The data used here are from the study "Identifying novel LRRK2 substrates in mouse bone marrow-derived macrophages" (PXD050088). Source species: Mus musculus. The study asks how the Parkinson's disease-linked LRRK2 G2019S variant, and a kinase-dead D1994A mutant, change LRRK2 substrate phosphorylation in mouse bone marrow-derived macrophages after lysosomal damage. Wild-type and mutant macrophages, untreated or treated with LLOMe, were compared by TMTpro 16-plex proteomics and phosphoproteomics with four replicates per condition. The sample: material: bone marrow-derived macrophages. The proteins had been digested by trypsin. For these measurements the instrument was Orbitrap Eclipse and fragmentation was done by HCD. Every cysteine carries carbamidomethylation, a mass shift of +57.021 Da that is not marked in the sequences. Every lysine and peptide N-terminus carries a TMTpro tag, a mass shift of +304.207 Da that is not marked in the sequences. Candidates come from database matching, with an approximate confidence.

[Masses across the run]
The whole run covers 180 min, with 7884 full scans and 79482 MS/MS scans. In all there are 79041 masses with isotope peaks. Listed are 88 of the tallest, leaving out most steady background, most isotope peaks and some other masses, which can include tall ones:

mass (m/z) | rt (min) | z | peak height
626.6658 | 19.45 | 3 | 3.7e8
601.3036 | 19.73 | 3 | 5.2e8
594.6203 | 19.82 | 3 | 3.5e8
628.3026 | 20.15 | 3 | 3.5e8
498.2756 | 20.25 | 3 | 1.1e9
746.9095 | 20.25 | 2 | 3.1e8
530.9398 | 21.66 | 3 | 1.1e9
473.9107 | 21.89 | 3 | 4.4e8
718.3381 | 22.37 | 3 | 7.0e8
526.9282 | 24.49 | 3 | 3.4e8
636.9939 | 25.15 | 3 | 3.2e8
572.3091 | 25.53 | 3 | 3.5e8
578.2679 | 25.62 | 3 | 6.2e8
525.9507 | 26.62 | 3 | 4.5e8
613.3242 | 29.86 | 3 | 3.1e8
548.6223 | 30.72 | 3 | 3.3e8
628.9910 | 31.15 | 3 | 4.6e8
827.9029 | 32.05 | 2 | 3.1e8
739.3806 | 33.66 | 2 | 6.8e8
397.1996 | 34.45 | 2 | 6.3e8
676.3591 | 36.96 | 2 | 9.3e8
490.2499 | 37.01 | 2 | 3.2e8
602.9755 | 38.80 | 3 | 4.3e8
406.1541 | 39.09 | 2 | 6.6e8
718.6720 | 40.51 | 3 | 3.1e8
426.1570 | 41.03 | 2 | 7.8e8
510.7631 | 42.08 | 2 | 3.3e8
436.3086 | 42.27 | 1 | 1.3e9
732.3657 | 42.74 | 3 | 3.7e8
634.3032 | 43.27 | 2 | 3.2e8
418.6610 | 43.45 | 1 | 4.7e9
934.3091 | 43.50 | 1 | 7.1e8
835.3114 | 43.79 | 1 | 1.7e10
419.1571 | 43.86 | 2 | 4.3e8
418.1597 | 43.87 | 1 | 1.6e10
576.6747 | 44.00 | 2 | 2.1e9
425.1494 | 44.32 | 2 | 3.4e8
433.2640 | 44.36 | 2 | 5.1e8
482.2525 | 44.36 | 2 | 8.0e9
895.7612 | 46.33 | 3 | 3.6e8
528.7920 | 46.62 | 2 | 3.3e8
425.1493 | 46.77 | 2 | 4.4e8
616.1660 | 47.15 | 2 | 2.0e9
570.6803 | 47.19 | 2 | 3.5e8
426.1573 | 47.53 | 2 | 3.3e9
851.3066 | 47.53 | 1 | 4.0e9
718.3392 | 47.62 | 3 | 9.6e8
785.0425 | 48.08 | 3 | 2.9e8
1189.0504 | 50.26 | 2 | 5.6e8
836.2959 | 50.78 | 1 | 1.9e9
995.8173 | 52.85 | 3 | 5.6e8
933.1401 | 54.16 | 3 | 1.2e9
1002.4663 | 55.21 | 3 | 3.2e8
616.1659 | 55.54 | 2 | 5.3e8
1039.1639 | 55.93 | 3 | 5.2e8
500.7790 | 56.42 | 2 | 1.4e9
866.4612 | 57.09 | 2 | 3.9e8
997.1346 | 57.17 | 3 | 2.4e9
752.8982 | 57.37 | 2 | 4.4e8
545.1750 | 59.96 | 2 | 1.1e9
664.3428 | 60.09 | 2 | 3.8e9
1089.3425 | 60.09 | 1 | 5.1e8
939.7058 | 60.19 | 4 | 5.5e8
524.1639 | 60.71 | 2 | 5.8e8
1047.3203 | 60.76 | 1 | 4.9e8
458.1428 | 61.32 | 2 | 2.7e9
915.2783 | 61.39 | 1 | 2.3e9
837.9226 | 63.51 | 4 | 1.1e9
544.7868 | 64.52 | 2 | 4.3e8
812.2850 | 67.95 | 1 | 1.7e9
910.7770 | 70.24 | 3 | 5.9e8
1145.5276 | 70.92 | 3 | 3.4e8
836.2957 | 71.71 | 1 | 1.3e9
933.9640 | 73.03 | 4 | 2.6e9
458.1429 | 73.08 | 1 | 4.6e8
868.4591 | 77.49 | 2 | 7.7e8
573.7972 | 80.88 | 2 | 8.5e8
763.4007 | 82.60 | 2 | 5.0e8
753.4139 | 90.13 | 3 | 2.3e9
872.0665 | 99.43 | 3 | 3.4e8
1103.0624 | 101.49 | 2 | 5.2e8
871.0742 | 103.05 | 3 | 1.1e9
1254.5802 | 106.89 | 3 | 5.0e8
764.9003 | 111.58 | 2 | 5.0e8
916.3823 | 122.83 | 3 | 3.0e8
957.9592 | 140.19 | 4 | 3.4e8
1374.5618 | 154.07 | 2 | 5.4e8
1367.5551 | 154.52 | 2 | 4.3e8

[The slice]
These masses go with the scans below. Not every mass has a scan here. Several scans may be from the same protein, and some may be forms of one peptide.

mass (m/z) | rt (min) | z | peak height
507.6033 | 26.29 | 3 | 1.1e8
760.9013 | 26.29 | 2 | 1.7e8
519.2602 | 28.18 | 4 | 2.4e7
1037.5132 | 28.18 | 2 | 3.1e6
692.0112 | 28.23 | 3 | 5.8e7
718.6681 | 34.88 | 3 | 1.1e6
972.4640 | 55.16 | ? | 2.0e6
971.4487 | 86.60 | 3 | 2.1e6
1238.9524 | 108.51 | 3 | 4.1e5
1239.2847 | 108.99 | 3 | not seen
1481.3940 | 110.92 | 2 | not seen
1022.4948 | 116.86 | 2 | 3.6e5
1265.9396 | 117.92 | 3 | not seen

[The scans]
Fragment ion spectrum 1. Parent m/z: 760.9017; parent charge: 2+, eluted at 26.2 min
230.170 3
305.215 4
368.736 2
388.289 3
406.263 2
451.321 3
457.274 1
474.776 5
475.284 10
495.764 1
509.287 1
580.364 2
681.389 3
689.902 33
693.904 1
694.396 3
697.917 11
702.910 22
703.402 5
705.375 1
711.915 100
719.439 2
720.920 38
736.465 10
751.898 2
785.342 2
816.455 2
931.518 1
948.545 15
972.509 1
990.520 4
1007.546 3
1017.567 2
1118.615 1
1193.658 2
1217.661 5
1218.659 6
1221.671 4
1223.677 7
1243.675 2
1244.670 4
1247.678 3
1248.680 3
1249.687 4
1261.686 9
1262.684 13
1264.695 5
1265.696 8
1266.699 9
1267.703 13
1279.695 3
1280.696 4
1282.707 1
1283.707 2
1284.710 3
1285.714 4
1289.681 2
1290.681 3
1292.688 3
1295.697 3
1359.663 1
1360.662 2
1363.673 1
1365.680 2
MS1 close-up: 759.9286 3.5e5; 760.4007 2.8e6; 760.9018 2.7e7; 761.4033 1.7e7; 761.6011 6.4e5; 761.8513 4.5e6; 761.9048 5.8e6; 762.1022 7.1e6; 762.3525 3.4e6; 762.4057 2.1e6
Fragment assignments: 305.215 cleaved tag | 406.263 b1+ | 451.321 y1+ | 474.776 y5++ | 475.284 b2-H3PO4+ | 509.287 y6-H3PO4++ | 580.364 y2+ | 711.915 precursor-H3PO4++ | 719.439 y3-NH3+ | 736.465 y3+ | 751.898 precursor-H2O++ | 785.342 b4+ | 931.518 y5-NH3+ | 948.545 y5+ | 972.509 b6-H3PO4+ | 1017.567 y6-H3PO4+
Putative IDs:
- TS[+79.9663]PDREK (near certain)
Protein: Arginine/serine-rich coiled-coil protein 2 (Rsrc2, S4R2L4)

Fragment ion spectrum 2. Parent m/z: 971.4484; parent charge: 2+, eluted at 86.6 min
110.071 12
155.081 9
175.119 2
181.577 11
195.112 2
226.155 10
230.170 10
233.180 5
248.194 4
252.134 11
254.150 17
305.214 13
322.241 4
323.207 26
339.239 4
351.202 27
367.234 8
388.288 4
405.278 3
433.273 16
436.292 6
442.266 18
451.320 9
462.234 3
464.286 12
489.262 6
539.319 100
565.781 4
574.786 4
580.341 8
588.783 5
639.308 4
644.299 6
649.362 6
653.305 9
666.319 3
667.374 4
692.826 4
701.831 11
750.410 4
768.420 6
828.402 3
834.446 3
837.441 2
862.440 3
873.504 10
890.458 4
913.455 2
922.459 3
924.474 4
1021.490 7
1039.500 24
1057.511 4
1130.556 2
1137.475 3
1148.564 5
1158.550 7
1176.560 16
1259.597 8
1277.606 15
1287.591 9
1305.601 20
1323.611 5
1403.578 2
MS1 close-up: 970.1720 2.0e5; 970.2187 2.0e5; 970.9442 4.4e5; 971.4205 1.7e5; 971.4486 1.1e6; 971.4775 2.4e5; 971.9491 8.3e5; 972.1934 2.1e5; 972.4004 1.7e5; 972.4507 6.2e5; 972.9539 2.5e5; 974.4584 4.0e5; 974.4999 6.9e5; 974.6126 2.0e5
Fragment assignments: 110.071 imm H | 155.081 internal PG | 195.112 internal PP | 252.134 internal PPG | 254.150 internal PGV | 305.214 cleaved tag | 351.202 internal PPGV | 367.234 internal PGVL | 405.278 a1+ | 433.273 b1+ | 442.266 y5+ | 464.286 internal PPGVL | 539.319 y6+ | 580.341 b2+ | 588.783 b8-H3PO4++ | 649.362 b3-H2O+ | 653.305 b9-H3PO4++ | 667.374 b3+ | 701.831 b10-H3PO4++ | 750.410 b4-H2O+ | 768.420 b4+ | 828.402 b13-H3PO4++ | 837.441 b5-H3PO4+ | 922.459 precursor-H3PO4++ | 924.474 b6-H3PO4+ | 1039.500 b7-H3PO4+ | 1137.475 b7+ | 1176.560 b8-H3PO4+ | 1305.601 b9-H3PO4+ | 1403.578 b9+
Putative IDs:
- QFSTS[+79.9663]SDHEPPGVLG (toss-up)
- QFSTSS[+79.9663]DHEPPGVLG (long shot)
Protein: TBC1 domain family member 9B (Tbc1d9b, Q5SVR0)

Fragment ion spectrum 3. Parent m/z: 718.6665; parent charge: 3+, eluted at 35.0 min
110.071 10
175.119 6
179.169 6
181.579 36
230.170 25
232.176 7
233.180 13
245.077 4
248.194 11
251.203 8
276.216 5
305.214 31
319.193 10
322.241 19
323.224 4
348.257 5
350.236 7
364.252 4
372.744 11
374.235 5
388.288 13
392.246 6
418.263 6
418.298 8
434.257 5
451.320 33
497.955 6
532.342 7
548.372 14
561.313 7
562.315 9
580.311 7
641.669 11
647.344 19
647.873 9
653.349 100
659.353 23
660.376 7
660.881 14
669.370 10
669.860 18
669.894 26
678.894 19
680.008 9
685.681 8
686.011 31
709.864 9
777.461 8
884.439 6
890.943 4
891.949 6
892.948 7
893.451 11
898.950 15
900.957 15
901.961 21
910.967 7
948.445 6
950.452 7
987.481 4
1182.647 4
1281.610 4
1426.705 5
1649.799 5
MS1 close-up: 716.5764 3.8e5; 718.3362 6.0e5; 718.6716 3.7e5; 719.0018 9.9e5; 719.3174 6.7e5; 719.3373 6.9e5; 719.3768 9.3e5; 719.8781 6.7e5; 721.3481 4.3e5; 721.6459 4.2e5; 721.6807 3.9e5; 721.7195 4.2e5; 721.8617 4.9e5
Fragment assignments: 110.071 imm H | 305.214 cleaved tag | 372.744 y3++ | 418.298 b1+ | 451.320 y1+ | 532.342 b2+ | 580.311 y7++ | 686.011 precursor-H3PO4+++
Putative IDs:
- LNS[+79.9663]S[+79.9663]ENGEDRHK (very likely)
Protein: Arginine/serine-rich coiled-coil protein 2 (Rsrc2, S4R2L4)

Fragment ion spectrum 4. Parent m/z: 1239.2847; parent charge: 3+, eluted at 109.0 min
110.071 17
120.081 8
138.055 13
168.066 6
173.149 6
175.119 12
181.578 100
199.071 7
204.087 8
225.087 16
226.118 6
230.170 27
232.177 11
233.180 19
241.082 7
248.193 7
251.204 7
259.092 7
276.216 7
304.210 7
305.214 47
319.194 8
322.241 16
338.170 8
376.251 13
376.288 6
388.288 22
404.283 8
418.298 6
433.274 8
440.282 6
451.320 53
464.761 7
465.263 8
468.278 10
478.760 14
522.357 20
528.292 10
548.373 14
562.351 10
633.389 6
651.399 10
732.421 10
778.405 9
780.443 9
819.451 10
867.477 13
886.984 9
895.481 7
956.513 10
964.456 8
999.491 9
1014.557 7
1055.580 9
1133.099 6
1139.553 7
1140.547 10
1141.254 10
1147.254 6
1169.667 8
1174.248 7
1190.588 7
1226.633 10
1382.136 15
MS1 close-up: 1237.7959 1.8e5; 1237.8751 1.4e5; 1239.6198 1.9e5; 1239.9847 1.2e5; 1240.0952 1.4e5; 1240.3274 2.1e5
Fragment assignments: 110.071 imm H | 305.214 cleaved tag | 376.251 b1+ | 451.320 y1+ | 478.760 b6++ | 528.292 b7++ | 732.421 b4+ | 819.451 b5+ | 956.513 b6+ | 1055.580 b7+
Putative IDs:
- ALQDSHVIVEGGSGEGQGS[+79.9663]PSLLLSDDETK isolated at M+2 (long shot)
- ALQDSHVIVEGGSGEGQGSPSLLLS[+79.9663]DDETK isolated at M+2 (long shot)
- ALQDSHVIVEGGSGEGQGSPSLLLSDDET[+79.9663]K isolated at M+2 (long shot)
- ALQDSHVIVEGGSGEGQGSPS[+79.9663]LLLSDDETK isolated at M+2 (long shot)
Protein: TBC1 domain family member 9B (Tbc1d9b, Q5SVR0), if the peptide is right

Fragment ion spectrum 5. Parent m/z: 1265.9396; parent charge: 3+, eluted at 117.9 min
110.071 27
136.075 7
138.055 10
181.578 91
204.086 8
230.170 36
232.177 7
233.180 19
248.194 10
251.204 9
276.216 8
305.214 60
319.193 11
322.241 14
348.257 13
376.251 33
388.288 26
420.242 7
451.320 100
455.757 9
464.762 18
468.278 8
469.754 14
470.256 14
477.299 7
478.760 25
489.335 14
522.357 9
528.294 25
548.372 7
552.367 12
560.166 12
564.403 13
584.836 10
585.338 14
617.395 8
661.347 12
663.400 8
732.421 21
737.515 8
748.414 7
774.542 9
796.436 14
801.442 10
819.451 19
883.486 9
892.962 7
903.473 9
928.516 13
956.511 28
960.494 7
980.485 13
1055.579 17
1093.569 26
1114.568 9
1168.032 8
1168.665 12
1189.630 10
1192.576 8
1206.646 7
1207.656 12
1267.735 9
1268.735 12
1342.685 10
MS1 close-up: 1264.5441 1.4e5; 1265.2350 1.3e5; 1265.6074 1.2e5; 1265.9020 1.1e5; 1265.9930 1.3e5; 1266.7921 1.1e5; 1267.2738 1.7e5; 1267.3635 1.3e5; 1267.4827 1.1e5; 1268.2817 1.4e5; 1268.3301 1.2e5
Fragment assignments: 110.071 imm H | 305.214 cleaved tag | 348.257 a1+ | 376.251 b1+ | 451.320 y1+ | 469.754 b6-H2O++ | 470.256 b6-H2O++ isotope | 478.760 b6++ | 489.335 b2+ | 528.294 b7++ | 552.367 y2+ | 584.836 b8++ | 585.338 b8++ isotope | 617.395 b3+ | 663.400 y3-H2O+ | 732.421 b4+ | 796.436 y4+ | 801.442 b5-H2O+ | 819.451 b5+ | 928.516 a6+ | 956.511 b6+ | 980.485 y6-H3PO4+ | 1055.579 b7+ | 1093.569 y7-H3PO4+ | 1168.665 b8+ | 1206.646 y8-H3PO4+ | 1207.656 y8-H3PO4+ isotope | 1267.735 b9+ | 1268.735 b9+ isotope
Putative IDs:
- ALQDSHVIVEGGSGEGQGS[+79.9663]PSLLLS[+79.9663]DDETK isolated at M+2 (toss-up)
- ALQDSHVIVEGGSGEGQGSPS[+79.9663]LLLS[+79.9663]DDETK isolated at M+2 (long shot)
- ALQDSHVIVEGGS[+79.9663]GEGQGSPSLLLS[+79.9663]DDETK isolated at M+2 (long shot)
Protein: TBC1 domain family member 9B (Tbc1d9b, Q5SVR0)

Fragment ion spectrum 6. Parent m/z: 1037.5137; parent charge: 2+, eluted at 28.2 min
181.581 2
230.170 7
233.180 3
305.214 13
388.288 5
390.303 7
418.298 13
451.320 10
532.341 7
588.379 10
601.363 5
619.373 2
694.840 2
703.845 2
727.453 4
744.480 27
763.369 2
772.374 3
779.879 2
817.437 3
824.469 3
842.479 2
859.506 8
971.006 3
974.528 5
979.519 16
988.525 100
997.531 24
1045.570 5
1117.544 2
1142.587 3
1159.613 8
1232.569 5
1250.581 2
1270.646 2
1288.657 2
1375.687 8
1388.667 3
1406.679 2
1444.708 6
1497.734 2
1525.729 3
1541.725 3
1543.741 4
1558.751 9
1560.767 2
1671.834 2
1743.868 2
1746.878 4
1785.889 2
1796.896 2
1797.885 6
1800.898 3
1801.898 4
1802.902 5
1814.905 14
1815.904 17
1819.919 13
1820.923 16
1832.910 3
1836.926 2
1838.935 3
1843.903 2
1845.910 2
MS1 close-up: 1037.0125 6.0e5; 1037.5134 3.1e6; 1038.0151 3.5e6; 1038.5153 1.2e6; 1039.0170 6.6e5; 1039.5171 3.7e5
Compared with scan 3, this peptide measures about 79.96 Da lighter. Shared peaks include scan 3's b1+, b2+ and y1+.
Fragment assignments: 305.214 cleaved tag | 390.303 a1+ | 418.298 b1+ | 451.320 y1+ | 532.341 b2+ | 588.379 y2+ | 601.363 b3-H3PO4+ | 694.840 b10-H3PO4++ | 727.453 y3-NH3+ | 744.480 y3+ | 763.369 b11-H3PO4++ | 779.879 y11-H3PO4++ | 817.437 b5-H3PO4+ | 842.479 y4-NH3+ | 859.506 y4+ | 988.525 precursor-H3PO4++ | 1045.570 y6+ | 1117.544 b8-H3PO4+ | 1142.587 y7-NH3+ | 1159.613 y7+ | 1232.569 b9-H3PO4+ | 1270.646 y8-H2O+ | 1288.657 y8+ | 1375.687 y9+ | 1388.667 b10-H3PO4+ | 1444.708 y10-H3PO4+ | 1525.729 b11-H3PO4+ | 1558.751 y11-H3PO4+
Putative IDs:
- LNS[+79.9663]SENGEDRHK (likely)
- LNSS[+79.9663]ENGEDRHK (long shot)
Protein: Arginine/serine-rich coiled-coil protein 2 (Rsrc2, S4R2L4)

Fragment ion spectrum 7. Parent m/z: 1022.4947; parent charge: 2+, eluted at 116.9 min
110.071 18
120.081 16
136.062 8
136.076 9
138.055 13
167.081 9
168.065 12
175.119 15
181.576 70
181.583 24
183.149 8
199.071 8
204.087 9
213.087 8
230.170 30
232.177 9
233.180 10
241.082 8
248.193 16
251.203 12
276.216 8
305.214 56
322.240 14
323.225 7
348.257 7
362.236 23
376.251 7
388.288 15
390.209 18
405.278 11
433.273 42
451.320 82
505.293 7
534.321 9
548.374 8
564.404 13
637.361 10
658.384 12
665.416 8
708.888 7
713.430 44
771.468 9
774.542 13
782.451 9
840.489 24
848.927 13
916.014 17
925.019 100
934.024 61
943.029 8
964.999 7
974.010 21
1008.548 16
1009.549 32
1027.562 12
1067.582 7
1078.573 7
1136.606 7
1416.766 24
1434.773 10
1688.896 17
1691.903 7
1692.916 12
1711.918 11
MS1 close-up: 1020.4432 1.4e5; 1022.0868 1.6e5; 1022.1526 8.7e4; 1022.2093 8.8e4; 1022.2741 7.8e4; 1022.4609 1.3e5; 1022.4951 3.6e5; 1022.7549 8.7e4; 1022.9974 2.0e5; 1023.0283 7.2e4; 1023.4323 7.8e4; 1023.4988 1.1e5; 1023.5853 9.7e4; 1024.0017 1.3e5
Fragment assignments: 175.119 y1+ | 305.214 cleaved tag | 362.236 b1+ | 390.209 y4+ | 405.278 a2+ | 433.273 b2+ | 658.384 b4+ | 713.430 y7+ | 771.468 b5+ | 782.451 y8-H3PO4+ | 840.489 b6-H3PO4+ | 1008.548 y10-H3PO4+
Putative IDs:
- GAPQLS[+79.9663]PES[+79.9663]PLLSGAR (near certain)
Protein: Max-like protein X (Mlx, O08609)

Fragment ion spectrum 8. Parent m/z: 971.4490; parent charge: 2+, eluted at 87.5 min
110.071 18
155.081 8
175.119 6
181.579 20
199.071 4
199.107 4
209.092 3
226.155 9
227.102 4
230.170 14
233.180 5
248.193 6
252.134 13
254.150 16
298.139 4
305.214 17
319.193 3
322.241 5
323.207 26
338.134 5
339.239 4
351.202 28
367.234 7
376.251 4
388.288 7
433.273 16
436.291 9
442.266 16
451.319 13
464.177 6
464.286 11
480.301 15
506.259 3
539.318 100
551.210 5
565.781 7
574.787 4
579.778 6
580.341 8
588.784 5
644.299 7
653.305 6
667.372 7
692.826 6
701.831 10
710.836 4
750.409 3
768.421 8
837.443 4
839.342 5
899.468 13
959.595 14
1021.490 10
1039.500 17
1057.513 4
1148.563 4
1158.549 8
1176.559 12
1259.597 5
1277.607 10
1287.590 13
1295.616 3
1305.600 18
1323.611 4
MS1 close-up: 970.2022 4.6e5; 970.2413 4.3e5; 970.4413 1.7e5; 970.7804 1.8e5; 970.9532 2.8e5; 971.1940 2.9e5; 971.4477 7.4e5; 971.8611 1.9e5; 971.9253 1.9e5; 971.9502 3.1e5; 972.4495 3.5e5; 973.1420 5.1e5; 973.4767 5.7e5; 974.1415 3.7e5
Fragment assignments: 110.071 imm H | 252.134 internal PPG | 254.150 internal PGV | 305.214 cleaved tag | 351.202 internal PPGV | 367.234 internal PGVL | 433.273 b1+ | 442.266 y5+ | 464.286 internal PPGVL | 539.318 y6+ | 580.341 b2+ | 588.784 b8-H3PO4++ | 653.305 b9-H3PO4++ | 667.372 b3+ | 701.831 b10-H3PO4++ | 750.409 b4-H2O+ | 768.421 b4+ | 837.443 b5-H2O+ | 1039.500 b7-H3PO4+ | 1176.559 b8-H3PO4+ | 1305.600 b9-H3PO4+
Putative IDs:
- QFSTSS[+79.9663]DHEPPGVLG (toss-up)
- QFSTS[+79.9663]SDHEPPGVLG (toss-up)
Protein: TBC1 domain family member 9B (Tbc1d9b, Q5SVR0)

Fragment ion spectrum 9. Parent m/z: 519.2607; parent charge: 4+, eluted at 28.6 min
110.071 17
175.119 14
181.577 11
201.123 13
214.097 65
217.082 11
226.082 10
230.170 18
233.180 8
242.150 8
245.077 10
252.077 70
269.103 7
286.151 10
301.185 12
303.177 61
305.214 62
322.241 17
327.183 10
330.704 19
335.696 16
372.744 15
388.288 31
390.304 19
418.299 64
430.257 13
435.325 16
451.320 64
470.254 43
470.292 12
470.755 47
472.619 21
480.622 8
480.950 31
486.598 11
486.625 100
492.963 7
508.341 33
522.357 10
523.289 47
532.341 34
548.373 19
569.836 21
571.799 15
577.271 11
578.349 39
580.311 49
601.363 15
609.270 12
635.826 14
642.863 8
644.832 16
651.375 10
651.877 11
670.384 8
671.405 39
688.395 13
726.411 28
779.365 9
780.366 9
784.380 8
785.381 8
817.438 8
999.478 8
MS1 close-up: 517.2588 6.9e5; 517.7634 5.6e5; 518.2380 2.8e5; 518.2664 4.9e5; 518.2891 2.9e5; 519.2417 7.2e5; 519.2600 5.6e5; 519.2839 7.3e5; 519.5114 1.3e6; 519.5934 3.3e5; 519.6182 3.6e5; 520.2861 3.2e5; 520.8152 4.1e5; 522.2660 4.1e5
Compared with scan 3, the neutral mass is about 79.96 Da lighter. The peaks in common include scan 3's b1+, b2+, y1+, y3++ and y7++.
Fragment assignments: 110.071 imm H | 305.214 cleaved tag | 372.744 y3++ | 390.304 a1+ | 418.299 b1+ | 430.257 y4++ | 451.320 y1+ | 523.289 y6++ | 532.341 b2+ | 571.799 y7-NH3++ | 580.311 y7++ | 601.363 b3-H3PO4+ | 635.826 y8-H2O++ | 644.832 y8++ | 688.395 b4-H3PO4+ | 817.438 b5-H3PO4+
Putative IDs:
- LNS[+79.9663]SENGEDRHK (very likely)
- LNSS[+79.9663]ENGEDRHK (long shot)
Protein: Arginine/serine-rich coiled-coil protein 2 (Rsrc2, S4R2L4)

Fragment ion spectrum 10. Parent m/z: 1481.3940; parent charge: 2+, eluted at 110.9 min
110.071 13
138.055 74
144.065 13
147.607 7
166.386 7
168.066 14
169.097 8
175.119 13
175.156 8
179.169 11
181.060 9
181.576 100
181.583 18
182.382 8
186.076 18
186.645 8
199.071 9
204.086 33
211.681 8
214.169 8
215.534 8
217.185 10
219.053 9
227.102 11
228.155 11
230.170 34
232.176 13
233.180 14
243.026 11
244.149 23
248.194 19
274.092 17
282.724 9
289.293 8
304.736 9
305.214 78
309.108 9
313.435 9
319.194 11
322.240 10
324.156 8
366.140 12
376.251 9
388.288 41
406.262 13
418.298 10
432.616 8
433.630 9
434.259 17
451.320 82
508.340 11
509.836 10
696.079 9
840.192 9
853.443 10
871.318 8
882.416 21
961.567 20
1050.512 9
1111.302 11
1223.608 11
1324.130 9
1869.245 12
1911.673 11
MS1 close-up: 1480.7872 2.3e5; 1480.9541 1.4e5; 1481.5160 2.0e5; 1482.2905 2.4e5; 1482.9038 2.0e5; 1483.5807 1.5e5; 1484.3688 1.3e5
Fragment assignments: nothing assigned
Putative IDs: no confident match

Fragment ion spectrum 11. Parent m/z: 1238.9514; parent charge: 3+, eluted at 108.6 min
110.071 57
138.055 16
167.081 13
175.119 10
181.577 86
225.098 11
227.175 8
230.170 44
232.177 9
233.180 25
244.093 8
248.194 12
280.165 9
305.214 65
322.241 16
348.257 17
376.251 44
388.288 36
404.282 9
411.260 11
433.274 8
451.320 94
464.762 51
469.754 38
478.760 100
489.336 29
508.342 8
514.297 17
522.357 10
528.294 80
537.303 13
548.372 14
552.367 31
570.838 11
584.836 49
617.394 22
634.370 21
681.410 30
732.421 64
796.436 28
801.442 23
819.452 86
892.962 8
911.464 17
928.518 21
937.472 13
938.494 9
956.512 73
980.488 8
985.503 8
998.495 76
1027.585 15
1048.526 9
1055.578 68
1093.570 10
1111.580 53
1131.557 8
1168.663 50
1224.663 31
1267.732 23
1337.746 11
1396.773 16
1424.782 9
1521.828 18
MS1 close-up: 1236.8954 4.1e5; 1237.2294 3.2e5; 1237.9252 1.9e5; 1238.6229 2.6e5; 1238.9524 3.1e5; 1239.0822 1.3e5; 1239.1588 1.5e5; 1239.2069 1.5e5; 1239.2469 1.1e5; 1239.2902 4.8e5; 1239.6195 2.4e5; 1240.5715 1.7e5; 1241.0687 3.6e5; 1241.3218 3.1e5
Fragment assignments: 110.071 imm H | 225.098 internal SH | 227.175 internal LL | 244.093 internal QD | 305.214 cleaved tag | 348.257 a1+ | 376.251 b1+ | 411.260 internal PSLL | 451.320 y1+ | 469.754 b6-H2O++ | 478.760 b6++ | 489.336 b2+ | 528.294 b7++ | 552.367 y2+ | 584.836 b8++ | 617.394 b3+ | 634.370 b9++ | 681.410 y3+ | 732.421 b4+ | 796.436 y4+ | 801.442 b5-H2O+ | 819.452 b5+ | 911.464 y5+ | 928.518 a6+ | 938.494 b6-H2O+ | 956.512 b6+ | 980.488 y6-H2O+ | 998.495 y6+ | 1027.585 a7+ | 1055.578 b7+ | 1093.570 y7-H2O+ | 1111.580 y7+ | 1168.663 b8+ | 1224.663 y8+ | 1267.732 b9+ | 1337.746 y9+ | 1396.773 b10+ | 1424.782 y10+ | 1521.828 y11+
Putative IDs:
- ALQDSHVIVEGGSGEGQGS[+79.9663]PSLLLSDDETK isolated at M+1 (likely)
- ALQDSHVIVEGGS[+79.9663]GEGQGSPSLLLSDDETK isolated at M+1 (long shot)
Protein: TBC1 domain family member 9B (Tbc1d9b, Q5SVR0)

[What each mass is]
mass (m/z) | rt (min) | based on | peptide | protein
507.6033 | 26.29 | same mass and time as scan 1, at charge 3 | TS[+79.9663]PDREK | Rsrc2
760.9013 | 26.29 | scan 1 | TS[+79.9663]PDREK | Rsrc2
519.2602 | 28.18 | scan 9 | LNS[+79.9663]SENGEDRHK (site uncertain) | Rsrc2
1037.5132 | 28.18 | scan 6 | LNS[+79.9663]SENGEDRHK (site uncertain) | Rsrc2
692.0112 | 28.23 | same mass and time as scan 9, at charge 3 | LNS[+79.9663]SENGEDRHK (site uncertain) | Rsrc2
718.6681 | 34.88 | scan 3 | LNS[+79.9663]S[+79.9663]ENGEDRHK | Rsrc2
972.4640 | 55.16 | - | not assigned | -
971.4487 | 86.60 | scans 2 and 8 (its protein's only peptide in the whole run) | QFSTS[+79.9663]SDHEPPGVLG (site uncertain) | Tbc1d9b (rests on one peptide)
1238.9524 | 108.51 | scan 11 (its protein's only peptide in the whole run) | ALQDSHVIVEGGSGEGQGS[+79.9663]PSLLLSDDETK isolated at M+1 (site uncertain) | Tbc1d9b (rests on one peptide)
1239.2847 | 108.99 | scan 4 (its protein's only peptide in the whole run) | ALQDSHVIVEGGSGEGQGS[+79.9663]PSLLLSDDETK isolated at M+2 (only a guess) | Tbc1d9b, if the peptide is right (rests on one peptide)
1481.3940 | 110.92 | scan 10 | not assigned | -
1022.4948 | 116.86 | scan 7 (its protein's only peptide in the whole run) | GAPQLS[+79.9663]PES[+79.9663]PLLSGAR | Mlx (rests on one peptide)
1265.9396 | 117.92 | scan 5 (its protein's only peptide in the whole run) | ALQDSHVIVEGGSGEGQGS[+79.9663]PSLLLS[+79.9663]DDETK isolated at M+2 (site uncertain) | Tbc1d9b (rests on one peptide)

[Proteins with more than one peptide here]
- Scans 1, 3, 6 and 9: 2 peptides of Arginine/serine-rich coiled-coil protein 2 (Rsrc2, S4R2L4). These scans cover residues 16-22 and 101-112 of its 434 residues.
- Scans 2, 5, 8 and 11: 2 peptides of TBC1 domain family member 9B (Tbc1d9b, Q5SVR0). These scans cover residues 1131-1160 and 1249-1263 of its 1263 residues. Scan 4 may belong here too.